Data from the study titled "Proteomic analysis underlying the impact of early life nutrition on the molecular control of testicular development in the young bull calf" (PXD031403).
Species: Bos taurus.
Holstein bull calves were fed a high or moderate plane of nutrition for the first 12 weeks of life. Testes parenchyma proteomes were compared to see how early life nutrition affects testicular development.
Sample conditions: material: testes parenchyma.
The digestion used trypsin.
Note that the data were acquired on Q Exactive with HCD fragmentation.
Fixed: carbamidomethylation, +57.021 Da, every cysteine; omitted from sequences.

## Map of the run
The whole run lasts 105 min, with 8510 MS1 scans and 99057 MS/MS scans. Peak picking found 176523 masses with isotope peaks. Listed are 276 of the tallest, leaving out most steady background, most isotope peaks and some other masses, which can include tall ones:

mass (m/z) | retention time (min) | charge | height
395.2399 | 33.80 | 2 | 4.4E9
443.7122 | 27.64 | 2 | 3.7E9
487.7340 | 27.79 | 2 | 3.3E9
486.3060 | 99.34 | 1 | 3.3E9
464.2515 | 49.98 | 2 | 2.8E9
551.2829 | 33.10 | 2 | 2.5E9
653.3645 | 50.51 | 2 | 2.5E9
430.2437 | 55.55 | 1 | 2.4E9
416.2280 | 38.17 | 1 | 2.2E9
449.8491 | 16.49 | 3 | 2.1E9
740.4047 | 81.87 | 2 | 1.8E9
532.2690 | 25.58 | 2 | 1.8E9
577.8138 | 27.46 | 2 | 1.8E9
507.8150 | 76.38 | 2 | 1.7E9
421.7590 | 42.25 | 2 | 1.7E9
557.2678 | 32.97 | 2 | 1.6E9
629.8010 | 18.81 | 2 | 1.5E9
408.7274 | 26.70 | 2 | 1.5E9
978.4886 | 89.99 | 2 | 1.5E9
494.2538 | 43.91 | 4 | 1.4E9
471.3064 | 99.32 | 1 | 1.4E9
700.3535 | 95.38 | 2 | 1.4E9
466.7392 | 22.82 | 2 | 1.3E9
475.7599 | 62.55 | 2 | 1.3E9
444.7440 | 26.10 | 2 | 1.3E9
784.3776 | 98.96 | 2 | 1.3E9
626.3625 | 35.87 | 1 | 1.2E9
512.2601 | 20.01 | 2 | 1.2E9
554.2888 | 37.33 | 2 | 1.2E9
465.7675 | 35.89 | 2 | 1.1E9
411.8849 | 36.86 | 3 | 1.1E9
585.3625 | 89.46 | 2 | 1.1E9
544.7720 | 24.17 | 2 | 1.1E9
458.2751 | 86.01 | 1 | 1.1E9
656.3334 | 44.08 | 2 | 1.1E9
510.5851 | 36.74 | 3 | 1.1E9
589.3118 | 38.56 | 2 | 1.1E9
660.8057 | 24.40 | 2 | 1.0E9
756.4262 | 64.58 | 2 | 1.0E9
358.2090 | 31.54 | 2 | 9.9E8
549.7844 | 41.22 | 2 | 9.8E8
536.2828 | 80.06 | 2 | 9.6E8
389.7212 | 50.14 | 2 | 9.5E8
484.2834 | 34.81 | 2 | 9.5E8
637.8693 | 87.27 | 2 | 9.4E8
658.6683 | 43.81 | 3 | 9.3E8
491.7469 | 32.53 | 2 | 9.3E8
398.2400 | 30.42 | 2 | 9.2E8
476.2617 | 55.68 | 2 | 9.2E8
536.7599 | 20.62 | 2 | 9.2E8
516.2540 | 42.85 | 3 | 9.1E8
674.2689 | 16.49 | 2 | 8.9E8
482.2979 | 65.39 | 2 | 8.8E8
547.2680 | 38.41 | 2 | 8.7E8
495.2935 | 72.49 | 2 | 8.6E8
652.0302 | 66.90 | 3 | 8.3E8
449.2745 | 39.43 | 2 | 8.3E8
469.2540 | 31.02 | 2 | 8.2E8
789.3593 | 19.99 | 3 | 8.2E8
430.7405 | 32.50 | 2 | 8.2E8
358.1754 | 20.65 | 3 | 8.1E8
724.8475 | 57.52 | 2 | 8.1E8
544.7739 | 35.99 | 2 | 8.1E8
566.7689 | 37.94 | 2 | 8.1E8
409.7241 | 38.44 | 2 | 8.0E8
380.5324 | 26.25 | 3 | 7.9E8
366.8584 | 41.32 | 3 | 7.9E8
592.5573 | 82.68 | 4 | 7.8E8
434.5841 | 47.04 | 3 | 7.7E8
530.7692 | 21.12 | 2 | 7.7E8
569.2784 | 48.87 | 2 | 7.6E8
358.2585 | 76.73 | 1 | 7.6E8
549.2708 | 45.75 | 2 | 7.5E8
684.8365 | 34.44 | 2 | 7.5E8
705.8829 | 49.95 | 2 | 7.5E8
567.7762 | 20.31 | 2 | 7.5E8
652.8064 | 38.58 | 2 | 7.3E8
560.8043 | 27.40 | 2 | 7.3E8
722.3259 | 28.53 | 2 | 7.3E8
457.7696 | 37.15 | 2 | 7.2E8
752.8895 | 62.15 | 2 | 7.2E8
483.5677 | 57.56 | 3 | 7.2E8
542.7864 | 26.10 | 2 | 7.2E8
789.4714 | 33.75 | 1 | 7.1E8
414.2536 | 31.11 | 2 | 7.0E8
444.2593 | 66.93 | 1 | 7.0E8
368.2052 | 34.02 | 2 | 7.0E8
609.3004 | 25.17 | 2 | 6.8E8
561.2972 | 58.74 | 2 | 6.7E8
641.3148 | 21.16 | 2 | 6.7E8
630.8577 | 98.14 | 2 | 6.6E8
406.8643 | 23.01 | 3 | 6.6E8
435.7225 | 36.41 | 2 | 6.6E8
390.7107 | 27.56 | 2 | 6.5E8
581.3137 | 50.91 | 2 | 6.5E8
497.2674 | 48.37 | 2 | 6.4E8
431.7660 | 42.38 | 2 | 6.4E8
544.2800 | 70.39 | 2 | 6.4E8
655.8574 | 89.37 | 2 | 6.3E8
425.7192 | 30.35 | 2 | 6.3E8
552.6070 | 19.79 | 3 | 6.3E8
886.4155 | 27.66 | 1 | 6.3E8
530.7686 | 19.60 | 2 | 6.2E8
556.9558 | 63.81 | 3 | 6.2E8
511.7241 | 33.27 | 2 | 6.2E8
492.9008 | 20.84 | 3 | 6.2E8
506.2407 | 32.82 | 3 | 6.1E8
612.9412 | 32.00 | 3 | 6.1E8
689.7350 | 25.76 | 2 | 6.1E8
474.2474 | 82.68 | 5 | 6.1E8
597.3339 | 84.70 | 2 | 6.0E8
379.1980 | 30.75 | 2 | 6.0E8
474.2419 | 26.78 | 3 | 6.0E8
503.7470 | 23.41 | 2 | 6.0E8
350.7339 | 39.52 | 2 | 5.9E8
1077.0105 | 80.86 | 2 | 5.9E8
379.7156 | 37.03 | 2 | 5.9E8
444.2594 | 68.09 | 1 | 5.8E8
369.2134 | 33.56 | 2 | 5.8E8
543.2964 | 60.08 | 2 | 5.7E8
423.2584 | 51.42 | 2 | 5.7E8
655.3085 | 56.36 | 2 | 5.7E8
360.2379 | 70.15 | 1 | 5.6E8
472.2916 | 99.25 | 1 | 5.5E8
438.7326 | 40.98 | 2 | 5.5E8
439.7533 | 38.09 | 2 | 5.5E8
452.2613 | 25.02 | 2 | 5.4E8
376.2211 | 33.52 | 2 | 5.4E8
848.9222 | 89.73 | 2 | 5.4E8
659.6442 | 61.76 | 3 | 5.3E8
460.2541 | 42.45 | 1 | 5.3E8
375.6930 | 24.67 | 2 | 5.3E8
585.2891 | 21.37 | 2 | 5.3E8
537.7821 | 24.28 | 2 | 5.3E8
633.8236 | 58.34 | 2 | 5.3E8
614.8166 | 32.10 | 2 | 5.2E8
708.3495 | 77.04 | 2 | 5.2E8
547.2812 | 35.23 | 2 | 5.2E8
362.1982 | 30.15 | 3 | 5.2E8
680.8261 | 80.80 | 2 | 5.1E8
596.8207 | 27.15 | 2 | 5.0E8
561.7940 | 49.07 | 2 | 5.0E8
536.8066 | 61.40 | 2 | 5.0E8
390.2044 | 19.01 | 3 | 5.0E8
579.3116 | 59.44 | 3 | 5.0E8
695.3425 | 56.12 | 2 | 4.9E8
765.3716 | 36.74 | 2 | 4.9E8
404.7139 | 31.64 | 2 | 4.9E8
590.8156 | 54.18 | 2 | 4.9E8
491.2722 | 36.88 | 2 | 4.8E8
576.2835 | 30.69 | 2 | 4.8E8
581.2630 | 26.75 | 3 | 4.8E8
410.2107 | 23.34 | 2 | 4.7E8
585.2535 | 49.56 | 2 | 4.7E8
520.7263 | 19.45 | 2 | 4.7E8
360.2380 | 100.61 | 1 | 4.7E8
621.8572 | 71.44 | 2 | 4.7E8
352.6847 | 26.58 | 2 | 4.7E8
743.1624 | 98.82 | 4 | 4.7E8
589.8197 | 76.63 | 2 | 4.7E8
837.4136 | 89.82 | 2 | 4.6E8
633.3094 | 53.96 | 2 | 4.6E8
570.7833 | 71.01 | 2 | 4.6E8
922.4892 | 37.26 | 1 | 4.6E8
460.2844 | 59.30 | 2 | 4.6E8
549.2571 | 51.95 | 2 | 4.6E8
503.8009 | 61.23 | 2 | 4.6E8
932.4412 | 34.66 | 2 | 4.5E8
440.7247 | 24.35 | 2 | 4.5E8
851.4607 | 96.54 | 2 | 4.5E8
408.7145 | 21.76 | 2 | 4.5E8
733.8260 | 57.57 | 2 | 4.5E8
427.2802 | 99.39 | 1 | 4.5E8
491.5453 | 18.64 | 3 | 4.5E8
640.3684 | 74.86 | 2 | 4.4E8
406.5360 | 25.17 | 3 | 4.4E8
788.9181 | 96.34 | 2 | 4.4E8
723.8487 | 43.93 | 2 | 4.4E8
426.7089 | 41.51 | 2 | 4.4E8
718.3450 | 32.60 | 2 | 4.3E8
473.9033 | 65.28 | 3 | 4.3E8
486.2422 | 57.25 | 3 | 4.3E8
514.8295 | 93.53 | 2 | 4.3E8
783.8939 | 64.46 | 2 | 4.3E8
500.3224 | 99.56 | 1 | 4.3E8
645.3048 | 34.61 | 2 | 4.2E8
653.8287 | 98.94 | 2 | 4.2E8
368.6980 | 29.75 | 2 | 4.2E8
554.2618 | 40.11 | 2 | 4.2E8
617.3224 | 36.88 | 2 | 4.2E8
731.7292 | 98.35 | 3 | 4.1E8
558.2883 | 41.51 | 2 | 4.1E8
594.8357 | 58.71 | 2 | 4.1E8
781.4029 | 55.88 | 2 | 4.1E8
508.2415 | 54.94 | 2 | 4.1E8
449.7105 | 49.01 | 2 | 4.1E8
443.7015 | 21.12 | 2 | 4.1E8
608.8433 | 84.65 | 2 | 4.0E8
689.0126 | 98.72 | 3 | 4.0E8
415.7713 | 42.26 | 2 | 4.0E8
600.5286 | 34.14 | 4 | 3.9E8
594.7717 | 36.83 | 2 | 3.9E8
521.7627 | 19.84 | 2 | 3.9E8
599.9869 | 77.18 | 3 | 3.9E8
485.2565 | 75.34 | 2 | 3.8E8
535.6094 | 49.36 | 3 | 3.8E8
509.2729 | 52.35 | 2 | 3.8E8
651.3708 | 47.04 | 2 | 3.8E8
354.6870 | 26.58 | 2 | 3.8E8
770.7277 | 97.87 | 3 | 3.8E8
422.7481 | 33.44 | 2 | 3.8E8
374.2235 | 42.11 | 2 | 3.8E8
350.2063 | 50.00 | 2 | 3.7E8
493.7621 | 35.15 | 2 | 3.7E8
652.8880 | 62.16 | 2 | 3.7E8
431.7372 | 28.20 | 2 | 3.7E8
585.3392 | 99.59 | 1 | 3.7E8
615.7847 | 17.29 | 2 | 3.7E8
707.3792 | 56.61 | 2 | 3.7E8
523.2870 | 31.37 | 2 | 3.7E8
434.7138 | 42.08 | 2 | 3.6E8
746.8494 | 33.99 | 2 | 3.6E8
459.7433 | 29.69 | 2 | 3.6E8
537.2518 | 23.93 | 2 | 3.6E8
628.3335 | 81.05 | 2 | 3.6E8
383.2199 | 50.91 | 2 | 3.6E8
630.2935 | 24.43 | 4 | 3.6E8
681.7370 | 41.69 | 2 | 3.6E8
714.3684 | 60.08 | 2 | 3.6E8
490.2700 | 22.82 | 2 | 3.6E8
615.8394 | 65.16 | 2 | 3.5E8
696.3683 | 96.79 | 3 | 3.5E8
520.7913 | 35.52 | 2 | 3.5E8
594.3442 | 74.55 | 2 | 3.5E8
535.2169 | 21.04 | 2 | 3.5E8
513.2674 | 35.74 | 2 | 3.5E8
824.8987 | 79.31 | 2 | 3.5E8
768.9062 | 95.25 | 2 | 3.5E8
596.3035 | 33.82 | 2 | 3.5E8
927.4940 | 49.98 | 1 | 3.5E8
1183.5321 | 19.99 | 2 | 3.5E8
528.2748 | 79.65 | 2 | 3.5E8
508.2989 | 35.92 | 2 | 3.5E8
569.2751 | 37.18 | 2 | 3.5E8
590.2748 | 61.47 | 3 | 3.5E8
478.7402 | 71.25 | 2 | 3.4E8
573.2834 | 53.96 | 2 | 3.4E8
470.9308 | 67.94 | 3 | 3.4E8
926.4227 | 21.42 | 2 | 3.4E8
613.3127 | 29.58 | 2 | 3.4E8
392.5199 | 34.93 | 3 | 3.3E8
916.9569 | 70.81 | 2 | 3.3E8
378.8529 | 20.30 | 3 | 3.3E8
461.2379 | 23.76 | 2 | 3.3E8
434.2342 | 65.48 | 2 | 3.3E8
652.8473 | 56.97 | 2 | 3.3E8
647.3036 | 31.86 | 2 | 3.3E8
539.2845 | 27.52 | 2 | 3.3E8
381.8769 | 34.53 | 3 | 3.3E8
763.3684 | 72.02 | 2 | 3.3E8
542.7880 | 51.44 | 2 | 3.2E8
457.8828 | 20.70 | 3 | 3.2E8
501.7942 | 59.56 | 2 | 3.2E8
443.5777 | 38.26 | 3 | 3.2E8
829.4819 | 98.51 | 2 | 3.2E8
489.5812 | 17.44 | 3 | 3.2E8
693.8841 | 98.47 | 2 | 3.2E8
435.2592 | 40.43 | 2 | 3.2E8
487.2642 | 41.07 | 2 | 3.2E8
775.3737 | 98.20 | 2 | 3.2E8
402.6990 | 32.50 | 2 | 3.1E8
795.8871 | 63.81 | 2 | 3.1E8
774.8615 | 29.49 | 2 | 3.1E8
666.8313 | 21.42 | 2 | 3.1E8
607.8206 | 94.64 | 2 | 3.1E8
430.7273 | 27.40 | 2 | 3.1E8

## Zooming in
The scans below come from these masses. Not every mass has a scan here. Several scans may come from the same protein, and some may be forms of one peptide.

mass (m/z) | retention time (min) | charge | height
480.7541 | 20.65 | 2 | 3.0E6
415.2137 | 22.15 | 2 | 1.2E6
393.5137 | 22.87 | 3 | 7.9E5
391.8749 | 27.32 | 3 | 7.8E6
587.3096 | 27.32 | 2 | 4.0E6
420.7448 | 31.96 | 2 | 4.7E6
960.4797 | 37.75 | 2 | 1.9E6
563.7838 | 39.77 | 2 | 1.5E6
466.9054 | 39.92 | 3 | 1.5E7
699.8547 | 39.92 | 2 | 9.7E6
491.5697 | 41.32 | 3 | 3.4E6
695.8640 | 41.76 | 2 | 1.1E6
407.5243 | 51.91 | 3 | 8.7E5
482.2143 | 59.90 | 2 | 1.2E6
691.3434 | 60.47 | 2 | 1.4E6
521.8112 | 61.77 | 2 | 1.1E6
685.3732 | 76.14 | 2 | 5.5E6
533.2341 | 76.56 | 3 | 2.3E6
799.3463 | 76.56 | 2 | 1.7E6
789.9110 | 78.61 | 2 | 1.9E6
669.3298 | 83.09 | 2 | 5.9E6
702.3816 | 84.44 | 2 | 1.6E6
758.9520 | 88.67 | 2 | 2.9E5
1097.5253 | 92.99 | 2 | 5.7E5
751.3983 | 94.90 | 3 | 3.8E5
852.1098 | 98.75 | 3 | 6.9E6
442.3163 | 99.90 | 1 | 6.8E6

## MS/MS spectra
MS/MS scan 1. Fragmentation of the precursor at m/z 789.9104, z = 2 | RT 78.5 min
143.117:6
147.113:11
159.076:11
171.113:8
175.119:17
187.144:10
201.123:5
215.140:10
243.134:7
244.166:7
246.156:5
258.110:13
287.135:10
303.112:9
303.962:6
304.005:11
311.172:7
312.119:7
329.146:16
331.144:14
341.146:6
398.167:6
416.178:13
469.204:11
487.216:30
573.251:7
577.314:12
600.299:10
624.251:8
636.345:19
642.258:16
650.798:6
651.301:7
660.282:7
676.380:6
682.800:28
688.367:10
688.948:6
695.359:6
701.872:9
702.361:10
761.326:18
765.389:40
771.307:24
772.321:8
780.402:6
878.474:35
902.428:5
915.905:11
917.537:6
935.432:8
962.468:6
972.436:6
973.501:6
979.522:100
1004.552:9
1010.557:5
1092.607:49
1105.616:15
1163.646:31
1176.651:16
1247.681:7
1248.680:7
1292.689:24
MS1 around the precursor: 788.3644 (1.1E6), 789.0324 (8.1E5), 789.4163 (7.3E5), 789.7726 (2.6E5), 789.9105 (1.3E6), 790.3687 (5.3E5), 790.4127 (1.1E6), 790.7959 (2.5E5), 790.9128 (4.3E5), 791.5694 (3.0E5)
Fragment matches:
159.076,b2
175.119,y1
187.144,IT-CO internal
215.140,IT internal
243.134,LE internal
258.110,QE internal
287.135,b3
329.146,AQE internal
398.167,b4-H2O
416.178,b4
469.204,b5-H2O
487.216,b5
600.299,b6
636.345,y5
701.872,y12-H2O^2
702.361,y12-NH3^2
765.389,y6
878.474,y7
979.522,y8
1092.607,y9
1163.646,y10
1292.689,y11
Putative peptide: SAQEAITLENSFIR, probability 0.99

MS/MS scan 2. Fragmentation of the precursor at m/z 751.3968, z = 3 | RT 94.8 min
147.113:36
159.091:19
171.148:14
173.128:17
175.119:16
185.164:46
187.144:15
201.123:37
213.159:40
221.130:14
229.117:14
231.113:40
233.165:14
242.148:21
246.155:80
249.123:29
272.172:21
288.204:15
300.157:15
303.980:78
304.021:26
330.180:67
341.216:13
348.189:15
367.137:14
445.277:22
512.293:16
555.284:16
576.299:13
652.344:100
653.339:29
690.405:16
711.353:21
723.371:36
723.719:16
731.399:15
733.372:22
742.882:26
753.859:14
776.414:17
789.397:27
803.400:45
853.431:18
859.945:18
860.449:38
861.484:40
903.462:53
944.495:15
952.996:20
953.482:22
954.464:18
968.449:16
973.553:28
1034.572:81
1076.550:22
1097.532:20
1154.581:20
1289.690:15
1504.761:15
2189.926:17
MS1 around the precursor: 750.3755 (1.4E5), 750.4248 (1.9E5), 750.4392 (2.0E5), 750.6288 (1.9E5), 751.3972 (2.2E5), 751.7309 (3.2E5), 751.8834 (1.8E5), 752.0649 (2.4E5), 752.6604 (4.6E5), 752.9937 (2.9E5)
Fragment matches:
175.119,y1
221.130,a2
231.113,b2-H2O
246.155,y2
249.123,b2
330.180,b3-H2O
348.189,b3
555.284,y5
652.344,y6
789.397,y7
803.400,y15^2
859.945,y16^2
903.462,y17^2
944.495,y18-NH3^2
952.996,y18^2
1504.761,y14
Putative peptide: FTVVSITPSSLSLMHPPPDAR, probability 0.99

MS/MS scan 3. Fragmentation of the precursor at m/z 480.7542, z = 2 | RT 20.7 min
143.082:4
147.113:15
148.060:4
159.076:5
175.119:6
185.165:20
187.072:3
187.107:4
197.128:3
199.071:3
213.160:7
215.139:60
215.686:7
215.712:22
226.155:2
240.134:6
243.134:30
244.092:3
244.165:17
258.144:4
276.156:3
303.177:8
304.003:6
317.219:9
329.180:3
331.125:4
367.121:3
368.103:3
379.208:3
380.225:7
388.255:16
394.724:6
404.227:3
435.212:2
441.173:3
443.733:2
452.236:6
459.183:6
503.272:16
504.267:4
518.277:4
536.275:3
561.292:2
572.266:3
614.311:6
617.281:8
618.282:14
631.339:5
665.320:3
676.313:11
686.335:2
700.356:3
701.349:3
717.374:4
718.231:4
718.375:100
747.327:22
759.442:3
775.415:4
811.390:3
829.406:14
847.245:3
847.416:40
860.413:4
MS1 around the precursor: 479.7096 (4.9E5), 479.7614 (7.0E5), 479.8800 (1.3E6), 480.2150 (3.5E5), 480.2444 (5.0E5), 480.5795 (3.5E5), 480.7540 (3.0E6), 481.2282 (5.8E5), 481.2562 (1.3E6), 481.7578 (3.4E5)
Fragment matches:
147.113,y1
159.076,DA-CO internal
187.072,DA internal
215.139,a2
243.134,b2
244.092,QD internal
317.219,y3
331.125,SQD internal
388.255,y4
614.311,y6-NH3
631.339,y6
700.356,y7-H2O
701.349,y7-NH3
718.375,y7
829.406,y8-H2O
847.416,y8
Putative peptide: IESQDAGIK, probability 0.99

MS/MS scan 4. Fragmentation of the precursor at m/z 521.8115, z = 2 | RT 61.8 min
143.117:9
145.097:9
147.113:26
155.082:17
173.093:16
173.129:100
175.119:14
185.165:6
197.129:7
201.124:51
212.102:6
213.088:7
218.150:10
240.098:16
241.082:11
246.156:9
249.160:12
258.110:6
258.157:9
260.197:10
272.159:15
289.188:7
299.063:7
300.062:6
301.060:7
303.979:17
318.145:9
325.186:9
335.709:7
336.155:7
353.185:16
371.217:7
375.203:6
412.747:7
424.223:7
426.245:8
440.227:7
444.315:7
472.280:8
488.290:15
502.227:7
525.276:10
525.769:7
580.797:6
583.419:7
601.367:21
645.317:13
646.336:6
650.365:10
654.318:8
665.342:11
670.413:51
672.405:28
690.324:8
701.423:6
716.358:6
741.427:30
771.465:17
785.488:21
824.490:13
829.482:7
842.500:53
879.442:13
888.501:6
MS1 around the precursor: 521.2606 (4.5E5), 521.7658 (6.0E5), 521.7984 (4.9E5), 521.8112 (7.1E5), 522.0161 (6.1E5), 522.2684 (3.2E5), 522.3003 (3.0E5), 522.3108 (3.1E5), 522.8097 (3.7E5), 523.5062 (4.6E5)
Fragment matches:
147.113,y1
173.129,a2
201.124,b2
272.159,b3
335.709,y6^2
412.747,y8-H2O^2
670.413,y6
771.465,y7
824.490,y8-H2O
842.500,y8
Putative peptide: SLATPLALEK, probability 0.90
Probably co-isolated: ATYIQTVEEGINTHTHAAK [z=4] - b2 173.093, y2 218.150, y3 289.188, b3 336.155, y4 426.245, y8 879.442

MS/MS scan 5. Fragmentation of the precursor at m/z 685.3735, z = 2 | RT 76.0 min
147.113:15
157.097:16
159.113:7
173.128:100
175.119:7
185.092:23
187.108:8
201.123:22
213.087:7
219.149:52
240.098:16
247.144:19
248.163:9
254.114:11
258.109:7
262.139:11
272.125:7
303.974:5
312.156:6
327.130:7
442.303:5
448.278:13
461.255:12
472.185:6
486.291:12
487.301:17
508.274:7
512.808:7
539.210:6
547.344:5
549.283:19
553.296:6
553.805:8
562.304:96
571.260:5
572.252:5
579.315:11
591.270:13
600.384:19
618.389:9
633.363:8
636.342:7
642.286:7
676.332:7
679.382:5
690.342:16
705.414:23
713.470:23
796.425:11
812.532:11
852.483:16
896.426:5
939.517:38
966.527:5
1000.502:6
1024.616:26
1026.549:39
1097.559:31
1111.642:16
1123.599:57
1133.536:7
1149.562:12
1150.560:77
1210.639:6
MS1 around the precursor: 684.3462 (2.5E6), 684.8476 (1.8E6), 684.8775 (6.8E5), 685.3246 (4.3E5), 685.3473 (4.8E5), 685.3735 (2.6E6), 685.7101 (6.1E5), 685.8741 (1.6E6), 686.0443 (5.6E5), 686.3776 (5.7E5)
Fragment matches:
147.113,y1
219.149,a2
247.144,b2
248.163,y2
254.114,PSS-H2O internal
272.125,PSS internal
448.278,y4
461.255,y9-H2O^2
547.344,y5
553.296,y11-H2O^2
562.304,y11^2
618.389,y6
705.414,y7
852.483,y8
939.517,y9
1026.549,y10
1123.599,y11
Putative peptide: VFPSSFSAVSITK, probability 0.99

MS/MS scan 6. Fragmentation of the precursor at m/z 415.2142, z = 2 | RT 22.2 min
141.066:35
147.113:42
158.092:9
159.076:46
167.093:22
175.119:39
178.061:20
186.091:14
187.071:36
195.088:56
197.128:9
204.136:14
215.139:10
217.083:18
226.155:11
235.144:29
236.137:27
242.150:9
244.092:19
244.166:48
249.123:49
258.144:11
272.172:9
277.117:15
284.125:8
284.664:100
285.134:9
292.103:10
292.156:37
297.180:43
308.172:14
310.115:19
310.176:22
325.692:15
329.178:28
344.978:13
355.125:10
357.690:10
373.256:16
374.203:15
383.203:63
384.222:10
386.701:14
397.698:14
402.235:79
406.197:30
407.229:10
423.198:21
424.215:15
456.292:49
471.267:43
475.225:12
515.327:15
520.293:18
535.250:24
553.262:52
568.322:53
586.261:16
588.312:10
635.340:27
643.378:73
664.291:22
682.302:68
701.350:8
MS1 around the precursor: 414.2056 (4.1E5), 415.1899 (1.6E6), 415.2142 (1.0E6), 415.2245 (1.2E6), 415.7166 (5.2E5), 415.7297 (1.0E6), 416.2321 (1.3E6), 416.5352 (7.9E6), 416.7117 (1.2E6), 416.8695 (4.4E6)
Fragment matches:
147.113,y1
167.093,a2
195.088,b2
226.155,y2-H2O
244.166,y2
308.172,b3
386.701,y6^2
407.229,y3
423.198,b4
586.261,b5
635.340,y5
Putative peptide: GHLDYPK, probability 0.99

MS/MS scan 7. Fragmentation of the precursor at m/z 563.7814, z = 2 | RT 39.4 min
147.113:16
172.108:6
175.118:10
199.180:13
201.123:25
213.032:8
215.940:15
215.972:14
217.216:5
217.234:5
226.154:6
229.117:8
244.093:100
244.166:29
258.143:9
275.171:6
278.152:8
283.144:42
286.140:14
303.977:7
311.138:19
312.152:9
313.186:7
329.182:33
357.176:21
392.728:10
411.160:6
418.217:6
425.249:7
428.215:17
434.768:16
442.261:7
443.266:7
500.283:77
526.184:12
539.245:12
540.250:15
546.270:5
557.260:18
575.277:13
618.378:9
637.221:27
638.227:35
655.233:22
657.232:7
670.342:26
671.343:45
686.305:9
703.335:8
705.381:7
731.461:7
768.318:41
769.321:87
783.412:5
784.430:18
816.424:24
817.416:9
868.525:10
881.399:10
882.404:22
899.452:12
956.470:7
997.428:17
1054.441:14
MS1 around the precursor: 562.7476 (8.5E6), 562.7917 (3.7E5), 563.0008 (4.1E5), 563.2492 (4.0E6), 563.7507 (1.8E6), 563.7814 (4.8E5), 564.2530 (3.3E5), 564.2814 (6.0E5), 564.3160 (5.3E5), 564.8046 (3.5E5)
Fragment matches:
147.113,y1
258.143,y2-NH3
275.171,y2
283.144,a2
311.138,b2
575.277,y5
686.305,y6-NH3
703.335,y6
816.424,y7
Putative peptide: YFLQANDQK, probability 0.90

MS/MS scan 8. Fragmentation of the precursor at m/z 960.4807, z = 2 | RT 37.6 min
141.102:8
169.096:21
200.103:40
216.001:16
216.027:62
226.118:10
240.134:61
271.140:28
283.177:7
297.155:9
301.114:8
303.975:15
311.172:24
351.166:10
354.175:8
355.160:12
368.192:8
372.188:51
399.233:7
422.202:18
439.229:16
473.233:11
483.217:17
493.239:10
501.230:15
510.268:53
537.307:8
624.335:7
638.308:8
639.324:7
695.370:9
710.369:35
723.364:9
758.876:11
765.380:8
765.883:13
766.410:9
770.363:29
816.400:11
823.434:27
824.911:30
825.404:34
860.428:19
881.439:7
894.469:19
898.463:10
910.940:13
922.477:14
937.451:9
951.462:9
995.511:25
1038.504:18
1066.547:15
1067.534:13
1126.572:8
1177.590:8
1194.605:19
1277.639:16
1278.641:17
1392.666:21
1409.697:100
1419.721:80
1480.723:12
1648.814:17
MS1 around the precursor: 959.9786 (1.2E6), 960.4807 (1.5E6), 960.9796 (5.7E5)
Fragment matches:
200.103,AGA internal
271.140,AGAA internal
297.155,b3-H2O
301.114,NGQ[+0.9840] internal
354.175,b4-H2O
355.160,b4-NH3
372.188,b4
439.229,y10-NH3^2
473.233,a5
483.217,b5-H2O
501.230,b5
537.307,y5
624.335,y6
695.370,y7
710.369,y15^2
765.883,y16-H2O^2
766.410,y8
823.434,y9
860.428,y18^2
894.469,y10
910.940,y19^2
951.462,prec-H2O^2
995.511,y11
1066.547,y12
1177.590,y13-NH3
1194.605,y13
1419.721,y15
Putative peptide: VTNGQ[+0.9840]PQQATAGAASGGYIK, probability 0.98

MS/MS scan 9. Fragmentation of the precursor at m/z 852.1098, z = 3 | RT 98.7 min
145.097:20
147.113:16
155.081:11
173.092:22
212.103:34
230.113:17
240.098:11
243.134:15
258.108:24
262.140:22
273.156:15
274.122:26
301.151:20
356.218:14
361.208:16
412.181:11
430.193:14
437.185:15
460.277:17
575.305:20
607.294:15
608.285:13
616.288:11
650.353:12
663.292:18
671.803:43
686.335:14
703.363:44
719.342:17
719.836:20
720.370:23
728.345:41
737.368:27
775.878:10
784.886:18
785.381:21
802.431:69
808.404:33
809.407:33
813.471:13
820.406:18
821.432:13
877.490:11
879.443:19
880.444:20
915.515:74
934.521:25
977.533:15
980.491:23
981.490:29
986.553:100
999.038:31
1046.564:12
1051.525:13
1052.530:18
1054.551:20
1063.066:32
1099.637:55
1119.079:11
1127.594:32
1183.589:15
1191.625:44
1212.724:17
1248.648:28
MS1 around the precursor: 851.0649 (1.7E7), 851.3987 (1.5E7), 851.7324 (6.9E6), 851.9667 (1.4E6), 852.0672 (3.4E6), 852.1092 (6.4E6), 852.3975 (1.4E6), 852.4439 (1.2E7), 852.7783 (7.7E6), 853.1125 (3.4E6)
Fragment matches:
145.097,a2
147.113,y1
155.081,b2-H2O
173.092,b2
212.103,b3-H2O
230.113,b3
240.098,EQ-H2O internal
258.108,EQ internal
262.140,y2
273.156,a4
301.151,b4
361.208,y3
412.181,b5-H2O
430.193,b5
460.277,y4
575.305,y5
663.292,b12-NH3^2
671.803,b12^2
686.335,y6-NH3
703.363,y6
719.342,b13-H2O^2
719.836,b13-NH3^2
728.345,b13^2
775.878,b14-H2O^2
784.886,b14^2
802.431,y7
813.471,y14^2
820.406,b15^2
877.490,y15^2
915.515,y8
934.521,y16^2
986.553,y9
999.038,y17^2
1054.551,y18-NH3^2
1063.066,y18^2
1099.637,y10
1119.079,y19-NH3^2
1127.594,y19^2
1191.625,y21^2
1212.724,y11
Putative peptide: ATGAEQENQREQLLALVQDVVDK, probability 0.99
Probably co-isolated: LCYVALDFEQEMATAASSSSLEK [z=3] - b2 274.122, b3 437.185, b5 607.294, y7 737.368, y8 808.404, y9 879.443, y10 980.491, y11 1051.525

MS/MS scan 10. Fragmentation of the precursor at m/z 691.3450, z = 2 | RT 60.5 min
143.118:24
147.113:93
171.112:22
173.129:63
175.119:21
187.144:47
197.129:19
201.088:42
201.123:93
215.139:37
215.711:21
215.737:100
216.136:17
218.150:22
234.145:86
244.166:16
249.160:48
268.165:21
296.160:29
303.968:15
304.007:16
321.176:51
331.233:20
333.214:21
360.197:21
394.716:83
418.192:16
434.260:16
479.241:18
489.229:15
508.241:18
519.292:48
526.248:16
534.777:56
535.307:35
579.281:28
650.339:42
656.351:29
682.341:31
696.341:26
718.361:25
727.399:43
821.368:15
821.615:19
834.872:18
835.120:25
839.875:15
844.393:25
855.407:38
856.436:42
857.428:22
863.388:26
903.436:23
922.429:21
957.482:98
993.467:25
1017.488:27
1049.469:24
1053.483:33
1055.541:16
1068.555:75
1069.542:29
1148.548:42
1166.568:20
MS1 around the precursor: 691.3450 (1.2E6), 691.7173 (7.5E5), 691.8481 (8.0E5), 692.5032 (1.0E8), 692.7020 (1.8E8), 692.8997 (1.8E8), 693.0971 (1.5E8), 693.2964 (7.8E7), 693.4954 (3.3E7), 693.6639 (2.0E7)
Fragment matches:
147.113,y1
197.129,a2
216.136,y2-H2O
234.145,y2
268.165,a3
296.160,b3
333.214,y3
479.241,y8^2
508.241,b5-H2O
519.292,y4
526.248,b5
579.281,y10^2
656.351,y5
682.341,prec-H2O^2
727.399,y6
856.436,y7
863.388,b8
957.482,y8
1049.469,b9
1148.548,b10
Putative peptide: [-17.0265]-QLAETEAHWVSK, probability 0.90

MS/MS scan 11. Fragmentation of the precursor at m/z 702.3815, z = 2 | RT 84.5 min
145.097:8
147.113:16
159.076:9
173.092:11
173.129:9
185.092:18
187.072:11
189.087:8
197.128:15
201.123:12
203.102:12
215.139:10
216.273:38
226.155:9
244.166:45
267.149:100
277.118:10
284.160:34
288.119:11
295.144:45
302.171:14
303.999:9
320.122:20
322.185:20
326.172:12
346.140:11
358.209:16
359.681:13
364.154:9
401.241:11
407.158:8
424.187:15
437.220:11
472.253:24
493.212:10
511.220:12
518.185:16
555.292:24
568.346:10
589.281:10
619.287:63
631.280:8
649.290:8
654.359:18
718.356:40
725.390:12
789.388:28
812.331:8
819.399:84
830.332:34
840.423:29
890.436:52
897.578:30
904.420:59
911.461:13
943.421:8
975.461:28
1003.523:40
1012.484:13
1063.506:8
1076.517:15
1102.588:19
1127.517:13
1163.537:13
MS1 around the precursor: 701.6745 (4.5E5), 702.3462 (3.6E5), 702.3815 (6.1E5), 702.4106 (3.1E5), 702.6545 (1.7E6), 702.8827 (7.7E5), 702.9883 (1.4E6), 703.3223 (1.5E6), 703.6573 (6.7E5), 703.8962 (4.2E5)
Fragment matches:
185.092,b2-H2O
203.102,b2
284.160,b3-H2O
302.171,b3
322.185,y2
401.241,b4
819.399,y7
890.436,y8
1003.523,y9
1102.588,y10
Putative peptide: TTVVLAPLGDDFR, probability 0.99

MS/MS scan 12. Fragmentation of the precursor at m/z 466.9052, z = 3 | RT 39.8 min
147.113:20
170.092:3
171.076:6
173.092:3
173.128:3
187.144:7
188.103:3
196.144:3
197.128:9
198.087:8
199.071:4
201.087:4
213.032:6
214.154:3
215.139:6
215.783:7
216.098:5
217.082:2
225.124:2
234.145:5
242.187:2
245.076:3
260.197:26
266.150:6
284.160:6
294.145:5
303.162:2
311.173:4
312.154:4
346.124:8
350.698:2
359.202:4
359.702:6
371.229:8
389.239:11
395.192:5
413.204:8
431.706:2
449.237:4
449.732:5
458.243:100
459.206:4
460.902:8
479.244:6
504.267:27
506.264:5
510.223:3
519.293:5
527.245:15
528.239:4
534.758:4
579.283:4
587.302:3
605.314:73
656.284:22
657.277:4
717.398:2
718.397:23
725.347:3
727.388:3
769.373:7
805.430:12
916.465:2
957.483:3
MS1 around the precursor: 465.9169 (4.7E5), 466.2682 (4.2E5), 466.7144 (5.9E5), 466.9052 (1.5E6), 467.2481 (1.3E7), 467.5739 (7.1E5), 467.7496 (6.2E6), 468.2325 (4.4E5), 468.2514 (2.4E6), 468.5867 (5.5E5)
Relative to scan 10, this peptide measures about 17.02 Da heavier. The peaks in common include scan 10's y1, y2, y4, y6, y8, y8^2 and y10^2.
Fragment matches:
147.113,y1
214.154,a2
225.124,b2-NH3
234.145,y2
431.706,b8-H2O^2
460.902,prec-H2O^3
479.244,y8^2
519.293,y4
534.758,y9-H2O^2
579.283,y10^2
725.347,b7-H2O
727.388,y6
957.483,y8
Putative peptide: QLAETEAHWVSK, probability 0.90
Probably co-isolated: QSITDELK [z=2] - b2 216.098, y2 260.197, y3 389.239, y4 504.267, y5 605.314, y6 718.397, y7 805.430

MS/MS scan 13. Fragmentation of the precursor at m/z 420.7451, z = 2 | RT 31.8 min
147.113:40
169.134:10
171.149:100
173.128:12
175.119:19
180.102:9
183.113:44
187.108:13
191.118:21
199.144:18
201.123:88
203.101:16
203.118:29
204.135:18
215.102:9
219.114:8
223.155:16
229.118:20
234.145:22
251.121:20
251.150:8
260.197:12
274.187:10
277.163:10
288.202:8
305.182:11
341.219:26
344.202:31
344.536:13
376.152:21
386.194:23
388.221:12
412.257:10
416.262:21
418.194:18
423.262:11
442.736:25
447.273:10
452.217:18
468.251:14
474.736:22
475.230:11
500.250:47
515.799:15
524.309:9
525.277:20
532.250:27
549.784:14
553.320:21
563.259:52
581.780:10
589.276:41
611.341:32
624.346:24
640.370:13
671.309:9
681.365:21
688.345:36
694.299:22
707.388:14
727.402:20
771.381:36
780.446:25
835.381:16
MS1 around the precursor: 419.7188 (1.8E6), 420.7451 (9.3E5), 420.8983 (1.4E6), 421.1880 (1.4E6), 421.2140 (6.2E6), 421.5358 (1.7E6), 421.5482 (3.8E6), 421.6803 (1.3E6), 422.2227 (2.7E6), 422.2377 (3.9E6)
Fragment matches:
147.113,y1
173.128,a2
183.113,b2-H2O
201.123,b2
341.219,y3
412.257,y4
640.370,y6
727.402,y7
Putative peptide: LSVEAPPK, probability 0.98
Probably co-isolated: VVDLM[+15.9949]VHM[+15.9949]ASK [z=3] - b2 199.144, y2 234.145, y3 305.182, y4 452.217, y5 589.276, y6 688.345, y7 835.381

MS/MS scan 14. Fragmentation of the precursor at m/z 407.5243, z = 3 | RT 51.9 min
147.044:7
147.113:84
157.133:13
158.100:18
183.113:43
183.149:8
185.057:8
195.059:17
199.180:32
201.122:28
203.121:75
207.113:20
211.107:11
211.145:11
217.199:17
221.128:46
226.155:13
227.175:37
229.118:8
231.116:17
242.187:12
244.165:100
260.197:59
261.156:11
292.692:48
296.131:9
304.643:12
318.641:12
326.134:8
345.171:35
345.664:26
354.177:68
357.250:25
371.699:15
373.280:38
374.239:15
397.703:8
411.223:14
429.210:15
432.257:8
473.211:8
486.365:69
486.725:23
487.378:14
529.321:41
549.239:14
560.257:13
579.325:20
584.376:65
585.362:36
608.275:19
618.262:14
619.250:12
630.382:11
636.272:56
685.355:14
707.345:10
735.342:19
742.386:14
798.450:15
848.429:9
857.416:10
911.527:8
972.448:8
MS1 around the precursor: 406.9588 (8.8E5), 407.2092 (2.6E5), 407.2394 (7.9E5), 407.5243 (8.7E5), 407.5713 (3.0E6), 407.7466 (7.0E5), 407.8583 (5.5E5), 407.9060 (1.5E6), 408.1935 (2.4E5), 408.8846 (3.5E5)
Fragment matches:
147.113,y1
221.128,a2
231.116,b2-H2O
371.699,y5^2
429.210,y6^2
432.257,y3
473.211,b7^2
486.725,y7^2
560.257,y8^2
579.325,y4
742.386,y5
857.416,y6
972.448,y7
Putative peptide: TFDDYFREK, probability 0.99
Probably co-isolated: YDRNSVLLIK [z=3] - y2 260.197, y3 373.280, y4 486.365, b4 549.239, b5 636.272, b6 735.342, b7 848.429

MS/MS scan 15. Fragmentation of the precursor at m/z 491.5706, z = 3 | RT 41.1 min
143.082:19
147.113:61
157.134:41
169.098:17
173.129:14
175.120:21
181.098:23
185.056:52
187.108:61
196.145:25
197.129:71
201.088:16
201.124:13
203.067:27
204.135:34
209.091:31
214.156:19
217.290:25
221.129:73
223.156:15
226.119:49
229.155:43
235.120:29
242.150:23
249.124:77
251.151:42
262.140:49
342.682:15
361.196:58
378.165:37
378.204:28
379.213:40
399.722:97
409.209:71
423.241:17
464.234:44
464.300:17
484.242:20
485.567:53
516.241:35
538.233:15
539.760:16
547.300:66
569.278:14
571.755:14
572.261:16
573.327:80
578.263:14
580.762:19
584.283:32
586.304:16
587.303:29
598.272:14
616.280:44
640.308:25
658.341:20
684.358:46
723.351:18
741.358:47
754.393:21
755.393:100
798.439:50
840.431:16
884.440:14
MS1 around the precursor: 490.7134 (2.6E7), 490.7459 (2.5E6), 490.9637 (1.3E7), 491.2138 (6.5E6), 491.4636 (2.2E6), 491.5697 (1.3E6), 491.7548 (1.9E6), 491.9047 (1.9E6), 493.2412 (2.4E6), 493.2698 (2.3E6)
Fragment matches:
175.120,y1
214.156,a2
242.150,b2
342.682,y5^2
378.204,y6^2
484.242,y8-CH4SO^2
485.567,prec-H2O^3
516.241,y8^2
547.300,y4
571.755,y9-H2O^2
572.261,y9-H2O^2 M+1
580.762,y9^2
584.283,y10-CH4SO^2
616.280,y10^2
684.358,y5
755.393,y6
884.440,y7
Putative peptide: QLAEM[+15.9949]EAHWVSR, probability 0.99

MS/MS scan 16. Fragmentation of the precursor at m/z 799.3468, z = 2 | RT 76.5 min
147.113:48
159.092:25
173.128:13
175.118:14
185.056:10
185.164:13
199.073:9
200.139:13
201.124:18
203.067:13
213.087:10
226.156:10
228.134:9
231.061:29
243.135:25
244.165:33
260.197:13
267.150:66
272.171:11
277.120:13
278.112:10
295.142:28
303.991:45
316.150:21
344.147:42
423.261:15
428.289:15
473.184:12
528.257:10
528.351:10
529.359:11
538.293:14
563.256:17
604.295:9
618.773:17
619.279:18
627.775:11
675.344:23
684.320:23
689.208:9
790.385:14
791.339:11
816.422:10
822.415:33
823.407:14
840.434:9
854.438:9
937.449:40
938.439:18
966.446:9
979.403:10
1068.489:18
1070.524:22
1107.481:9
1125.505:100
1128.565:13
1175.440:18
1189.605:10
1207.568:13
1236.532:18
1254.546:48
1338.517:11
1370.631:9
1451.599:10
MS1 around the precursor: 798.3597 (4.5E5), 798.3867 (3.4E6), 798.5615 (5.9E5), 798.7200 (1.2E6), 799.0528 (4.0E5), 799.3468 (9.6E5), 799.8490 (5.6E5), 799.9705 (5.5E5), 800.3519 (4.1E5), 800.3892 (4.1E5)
Fragment matches:
147.113,y1
203.067,a2
231.061,b2
243.135,LE internal
260.197,y2
316.150,a3
344.147,b3
423.261,y3
473.184,b4
538.293,y4
563.256,y9^2
618.773,y10-H2O^2
619.279,y10-H2O^2 M+1
627.775,y10^2
675.344,y5
684.320,y11^2
822.415,y6
937.449,y7
1068.489,y8
1107.481,y9-H2O
1125.505,y9
1175.440,b10
1236.532,y10-H2O
1254.546,y10
1338.517,b11
1451.599,b12
Putative peptide: DDLEGMDFHDYLK, probability 0.99

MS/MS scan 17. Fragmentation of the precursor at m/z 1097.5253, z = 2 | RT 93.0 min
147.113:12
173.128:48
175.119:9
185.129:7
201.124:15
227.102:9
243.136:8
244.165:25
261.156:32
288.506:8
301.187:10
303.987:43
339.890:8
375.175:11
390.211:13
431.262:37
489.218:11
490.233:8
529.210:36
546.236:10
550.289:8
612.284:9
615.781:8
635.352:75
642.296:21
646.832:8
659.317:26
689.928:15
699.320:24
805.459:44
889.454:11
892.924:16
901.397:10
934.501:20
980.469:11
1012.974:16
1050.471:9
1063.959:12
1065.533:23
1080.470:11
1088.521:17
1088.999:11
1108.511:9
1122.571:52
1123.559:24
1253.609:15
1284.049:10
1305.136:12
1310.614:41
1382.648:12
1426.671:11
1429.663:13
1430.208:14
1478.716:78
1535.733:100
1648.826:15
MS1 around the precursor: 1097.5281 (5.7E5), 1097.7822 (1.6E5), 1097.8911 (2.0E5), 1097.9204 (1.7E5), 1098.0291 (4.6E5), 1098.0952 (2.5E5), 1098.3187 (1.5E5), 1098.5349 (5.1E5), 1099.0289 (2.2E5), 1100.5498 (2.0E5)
Fragment matches:
147.113,y1
261.156,y2
375.175,b4
431.262,y4
529.210,b6-NH3
546.236,b6
635.352,y6
642.296,b7-NH3
659.317,b7
699.320,b8-NH3
805.459,y8
934.501,y9
1065.533,y10
1088.521,prec-H2O^2
1088.999,prec-NH3^2
1122.571,y11
1253.609,y12
1310.614,y13
1478.716,y15
1535.733,y16
1648.826,y17
Putative peptide: GIGM[+15.9949]GNLGPAGMGMEGIGFGINK, probability 0.99

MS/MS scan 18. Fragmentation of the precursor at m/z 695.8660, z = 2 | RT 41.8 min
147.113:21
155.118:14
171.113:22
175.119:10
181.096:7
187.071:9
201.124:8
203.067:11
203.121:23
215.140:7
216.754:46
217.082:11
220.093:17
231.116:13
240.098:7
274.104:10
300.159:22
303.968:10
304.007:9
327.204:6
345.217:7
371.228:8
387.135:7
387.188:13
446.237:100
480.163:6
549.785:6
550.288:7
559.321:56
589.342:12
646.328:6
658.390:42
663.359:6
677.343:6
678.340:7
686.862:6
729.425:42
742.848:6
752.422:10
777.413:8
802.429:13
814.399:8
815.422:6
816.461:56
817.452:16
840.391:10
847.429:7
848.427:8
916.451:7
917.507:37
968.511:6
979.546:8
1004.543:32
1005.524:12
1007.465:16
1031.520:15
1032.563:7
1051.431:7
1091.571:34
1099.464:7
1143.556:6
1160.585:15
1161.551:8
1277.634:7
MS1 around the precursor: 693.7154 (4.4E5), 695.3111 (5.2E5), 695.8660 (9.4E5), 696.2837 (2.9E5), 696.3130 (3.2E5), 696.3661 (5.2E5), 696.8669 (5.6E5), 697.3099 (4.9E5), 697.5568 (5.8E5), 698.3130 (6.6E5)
Fragment matches:
171.113,b2
175.119,y1
187.071,GE internal
217.082,ES internal
274.104,GES internal
300.159,b3
371.228,SAVL internal
387.188,b4
446.237,y4
559.321,y5
658.390,y6
686.862,prec-H2O^2
729.425,y7
814.399,b9-H2O
816.461,y8
917.507,y9
1004.543,y10
1091.571,y11
1277.634,y13
Putative peptide: LGESSTSAVLPSSR, probability 0.99

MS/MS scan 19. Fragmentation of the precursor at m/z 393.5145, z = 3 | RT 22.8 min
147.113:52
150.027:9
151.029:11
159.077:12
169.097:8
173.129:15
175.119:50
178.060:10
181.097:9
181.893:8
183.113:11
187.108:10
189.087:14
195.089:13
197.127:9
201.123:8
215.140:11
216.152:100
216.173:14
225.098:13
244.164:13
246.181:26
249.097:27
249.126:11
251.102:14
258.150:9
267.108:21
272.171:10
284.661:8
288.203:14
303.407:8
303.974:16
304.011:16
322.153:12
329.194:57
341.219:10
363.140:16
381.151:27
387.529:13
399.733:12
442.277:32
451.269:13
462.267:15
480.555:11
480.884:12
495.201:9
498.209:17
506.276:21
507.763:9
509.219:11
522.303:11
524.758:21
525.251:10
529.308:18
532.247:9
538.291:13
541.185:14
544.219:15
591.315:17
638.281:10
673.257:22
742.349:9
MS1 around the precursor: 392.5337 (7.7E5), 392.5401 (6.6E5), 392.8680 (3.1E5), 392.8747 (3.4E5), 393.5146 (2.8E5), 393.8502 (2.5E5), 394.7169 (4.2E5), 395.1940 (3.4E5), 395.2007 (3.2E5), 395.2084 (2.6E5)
Fragment matches:
175.119,y1
249.097,b2-H2O
267.108,b2
322.153,y2
329.194,y3-CH4SO
363.140,b3-H2O
381.151,b3
442.277,y4-CH4SO
506.276,y4
525.251,y8^2
544.219,b4
673.257,b5
Putative peptide: EHNYEIAM[+15.9949]R, probability 0.99

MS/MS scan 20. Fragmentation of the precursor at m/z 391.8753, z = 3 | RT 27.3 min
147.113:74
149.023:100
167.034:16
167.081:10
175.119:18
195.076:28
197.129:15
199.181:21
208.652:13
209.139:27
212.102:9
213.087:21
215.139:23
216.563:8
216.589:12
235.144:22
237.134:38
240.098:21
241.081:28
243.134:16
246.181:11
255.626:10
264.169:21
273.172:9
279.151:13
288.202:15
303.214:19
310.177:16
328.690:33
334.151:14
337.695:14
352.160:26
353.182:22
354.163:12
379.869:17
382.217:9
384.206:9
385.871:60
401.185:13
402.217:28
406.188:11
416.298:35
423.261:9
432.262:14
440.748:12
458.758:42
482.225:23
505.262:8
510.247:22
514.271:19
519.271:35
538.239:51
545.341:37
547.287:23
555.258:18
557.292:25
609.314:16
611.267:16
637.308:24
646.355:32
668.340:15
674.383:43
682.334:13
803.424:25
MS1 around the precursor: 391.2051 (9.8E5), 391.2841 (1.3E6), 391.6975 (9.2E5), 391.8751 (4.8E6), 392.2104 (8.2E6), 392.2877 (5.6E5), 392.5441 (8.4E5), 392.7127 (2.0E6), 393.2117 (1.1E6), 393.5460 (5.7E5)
Fragment matches:
147.113,y1
208.652,y3^2
215.139,EL-CO internal
240.098,b2-H2O
241.081,b2-NH3
243.134,EL internal
264.169,y4-H2O^2
273.172,y4^2
303.214,y2
328.690,y5-H2O^2
337.695,y5^2
353.182,b3-H2O
354.163,b3-NH3
385.871,prec-H2O^3
402.217,y6^2
416.298,y3
458.758,y7^2
482.225,b4-H2O
514.271,y8-H2O^2
545.341,y4
611.267,b5-H2O
674.383,y5
803.424,y6
Putative peptide: QELEEEIRK, probability 0.99

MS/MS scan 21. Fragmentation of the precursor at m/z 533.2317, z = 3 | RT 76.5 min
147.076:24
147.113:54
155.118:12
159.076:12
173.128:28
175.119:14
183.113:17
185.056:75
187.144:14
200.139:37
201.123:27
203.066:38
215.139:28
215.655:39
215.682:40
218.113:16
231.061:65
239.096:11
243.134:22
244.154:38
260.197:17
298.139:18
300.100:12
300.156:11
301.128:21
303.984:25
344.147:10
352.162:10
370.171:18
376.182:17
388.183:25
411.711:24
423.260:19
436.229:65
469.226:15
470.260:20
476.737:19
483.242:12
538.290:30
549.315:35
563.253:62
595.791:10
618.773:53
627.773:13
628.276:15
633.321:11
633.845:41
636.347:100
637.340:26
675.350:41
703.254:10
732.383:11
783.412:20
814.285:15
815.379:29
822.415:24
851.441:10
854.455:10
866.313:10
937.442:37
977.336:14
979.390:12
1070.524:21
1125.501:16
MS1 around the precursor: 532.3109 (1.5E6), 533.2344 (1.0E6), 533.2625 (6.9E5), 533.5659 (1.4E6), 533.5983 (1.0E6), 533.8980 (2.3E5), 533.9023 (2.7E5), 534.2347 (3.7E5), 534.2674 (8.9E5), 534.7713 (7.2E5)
The same neutral mass as scan 16, in a different charge state and at about the same time. The peaks in common include scan 16's y3, y4, y5, y6, y7, y9, y9^2 and y10^2.
Fragment matches:
147.113,y1
203.066,a2
231.061,b2
260.197,y2
300.156,LEG internal
344.147,b3
411.711,y6^2
423.260,y3
469.226,y7^2
538.290,y4
563.253,y9^2
618.773,y10-H2O^2
627.773,y10^2
628.276,y10^2 M+1
675.350,y5
822.415,y6
937.442,y7
1125.501,y9
Putative peptide: DDLEGMDFHDYLK, probability 0.99
Probably co-isolated: NLYHSEAFSINFR [z=3] - y1 175.119, y3 436.229, y4 549.315, y5 636.347, y6 783.412, y7 854.455, y9 1070.524

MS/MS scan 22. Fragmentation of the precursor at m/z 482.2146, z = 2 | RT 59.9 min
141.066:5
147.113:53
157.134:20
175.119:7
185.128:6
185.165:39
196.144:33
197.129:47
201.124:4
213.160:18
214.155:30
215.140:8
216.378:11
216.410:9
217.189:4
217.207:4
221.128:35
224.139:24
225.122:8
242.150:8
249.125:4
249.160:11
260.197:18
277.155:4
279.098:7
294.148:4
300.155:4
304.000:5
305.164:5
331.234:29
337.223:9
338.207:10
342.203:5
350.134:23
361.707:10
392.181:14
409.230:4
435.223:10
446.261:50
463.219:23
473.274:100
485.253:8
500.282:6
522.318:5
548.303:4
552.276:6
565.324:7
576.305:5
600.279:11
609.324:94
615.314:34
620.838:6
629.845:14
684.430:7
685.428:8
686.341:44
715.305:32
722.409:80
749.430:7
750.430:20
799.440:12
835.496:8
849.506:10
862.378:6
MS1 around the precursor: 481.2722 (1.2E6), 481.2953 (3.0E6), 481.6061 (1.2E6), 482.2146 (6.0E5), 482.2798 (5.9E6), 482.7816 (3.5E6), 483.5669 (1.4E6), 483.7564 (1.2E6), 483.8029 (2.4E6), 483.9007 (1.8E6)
Relative to scan 14, the neutral mass is about 257.14 Da lighter. Shifted by that mass: that scan's y3 to 175.119 (y1 here), y5 to 485.253 (y3 here), y6 to 600.279 (y4 here), y7 to 715.305 (y5 here).
Fragment matches:
175.119,y1
221.128,a2
249.125,b2
305.164,y2-NH3
485.253,y3
600.279,y4
715.305,y5
862.378,y6
Putative peptide: TFDDYFR, probability 0.90

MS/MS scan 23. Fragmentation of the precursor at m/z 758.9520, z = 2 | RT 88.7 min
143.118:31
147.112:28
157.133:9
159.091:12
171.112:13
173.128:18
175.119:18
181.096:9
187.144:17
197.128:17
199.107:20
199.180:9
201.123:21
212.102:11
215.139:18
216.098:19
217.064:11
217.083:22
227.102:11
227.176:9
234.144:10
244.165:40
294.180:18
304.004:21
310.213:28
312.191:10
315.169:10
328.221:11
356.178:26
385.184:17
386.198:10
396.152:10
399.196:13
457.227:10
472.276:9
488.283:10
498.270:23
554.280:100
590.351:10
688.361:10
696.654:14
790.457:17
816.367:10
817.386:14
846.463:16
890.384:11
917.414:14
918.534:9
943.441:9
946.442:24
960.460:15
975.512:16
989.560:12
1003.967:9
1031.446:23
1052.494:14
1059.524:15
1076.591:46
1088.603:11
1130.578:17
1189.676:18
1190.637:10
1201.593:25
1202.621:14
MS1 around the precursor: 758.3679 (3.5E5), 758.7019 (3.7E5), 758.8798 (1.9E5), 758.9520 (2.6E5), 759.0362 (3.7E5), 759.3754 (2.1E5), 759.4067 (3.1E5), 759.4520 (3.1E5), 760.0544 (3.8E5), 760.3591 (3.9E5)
Fragment matches:
147.112,y1
187.144,a2
197.128,b2-H2O
215.139,b2
310.213,b3-H2O
328.221,b3
590.351,y6
790.457,y8
918.534,y9
989.560,y10
1076.591,y11
1189.676,y12
Putative peptide: LTLLSAQSLGVSSLK, probability 0.99

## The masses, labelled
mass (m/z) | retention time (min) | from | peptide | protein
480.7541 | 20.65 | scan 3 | IESQDAGIK | SNAP23
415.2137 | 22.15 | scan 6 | GHLDYPK | MAN2A1
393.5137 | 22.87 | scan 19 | EHNYEIAM[+15.9949]R | MAN2A1
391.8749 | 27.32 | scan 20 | QELEEEIRK | a variant or close relative of AIG1-type G domain-containing protein (A0A3Q1MAF9)
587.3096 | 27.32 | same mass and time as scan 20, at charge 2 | QELEEEIRK | a variant or close relative of AIG1-type G domain-containing protein (A0A3Q1MAF9)
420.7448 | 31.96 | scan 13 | LSVEAPPK | IST1
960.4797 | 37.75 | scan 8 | VTNGQ[+0.9840]PQQATAGAASGGYIK | SNAP23
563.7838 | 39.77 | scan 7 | YFLQANDQK | PLEKHA2
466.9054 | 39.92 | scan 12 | QLAETEAHWVSK | AIG1-type G domain-containing protein (A0A3Q1MAF9)
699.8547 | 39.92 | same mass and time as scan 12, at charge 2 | QLAETEAHWVSK | AIG1-type G domain-containing protein (A0A3Q1MAF9)
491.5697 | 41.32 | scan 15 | QLAEM[+15.9949]EAHWVSR | a variant or close relative of AIG1-type G domain-containing protein (A0A3Q1MAF9)
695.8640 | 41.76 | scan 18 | LGESSTSAVLPSSR | PLEKHA2
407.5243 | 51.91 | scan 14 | TFDDYFREK | MAN2A1
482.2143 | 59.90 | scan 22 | TFDDYFR | MAN2A1
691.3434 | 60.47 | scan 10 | [-17.0265]-QLAETEAHWVSK | AIG1-type G domain-containing protein (A0A3Q1MAF9)
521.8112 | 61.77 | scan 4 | SLATPLALEK | PLEKHA2
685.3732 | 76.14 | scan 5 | VFPSSFSAVSITK | AIG1-type G domain-containing protein (A0A3Q1MAF9)
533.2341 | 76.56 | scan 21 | DDLEGMDFHDYLK | AIG1-type G domain-containing protein (A0A3Q1MAF9)
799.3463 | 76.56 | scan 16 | DDLEGMDFHDYLK | AIG1-type G domain-containing protein (A0A3Q1MAF9)
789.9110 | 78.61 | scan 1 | SAQEAITLENSFIR | MAN2A1
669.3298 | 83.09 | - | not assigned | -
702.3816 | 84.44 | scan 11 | TTVVLAPLGDDFR | MAN2A1
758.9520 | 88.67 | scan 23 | LTLLSAQSLGVSSLK | MAN2A1
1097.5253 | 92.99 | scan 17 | GIGM[+15.9949]GNLGPAGMGMEGIGFGINK | HNRNPM
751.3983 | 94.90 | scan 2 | FTVVSITPSSLSLMHPPPDAR | MAN2A1
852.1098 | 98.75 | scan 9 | ATGAEQENQREQLLALVQDVVDK | AIG1-type G domain-containing protein (A0A3Q1MAF9)
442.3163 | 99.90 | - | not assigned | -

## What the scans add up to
- Scans 1, 2, 6, 11, 14, 19, 22 and 23: 8 peptides of Alpha-mannosidase (MAN2A1, F1N7T2). These scans cover residues 29-35, 184-192, 417-429, 754-767, 874-882, 933-947 and 1105-1125 of its 1168 residues.
- Scans 3 and 8: 2 peptides of Synaptosomal-associated protein (SNAP23, A0ABZ3NNG4). These scans cover residues 32-40 and 133-152 of its 222 residues.
- Scans 4, 7 and 18: 3 peptides of Pleckstrin homology domain-containing family A member 2 (PLEKHA2, Q3ZBA3). These scans cover residues 91-99, 131-140 and 383-396 of its 425 residues.
- Scans 5, 9, 10, 12, 15, 16, 20 and 21: 6 peptides of AIG1-type G domain-containing protein (LOC768255, A0A3Q1MAF9) or of its close relatives.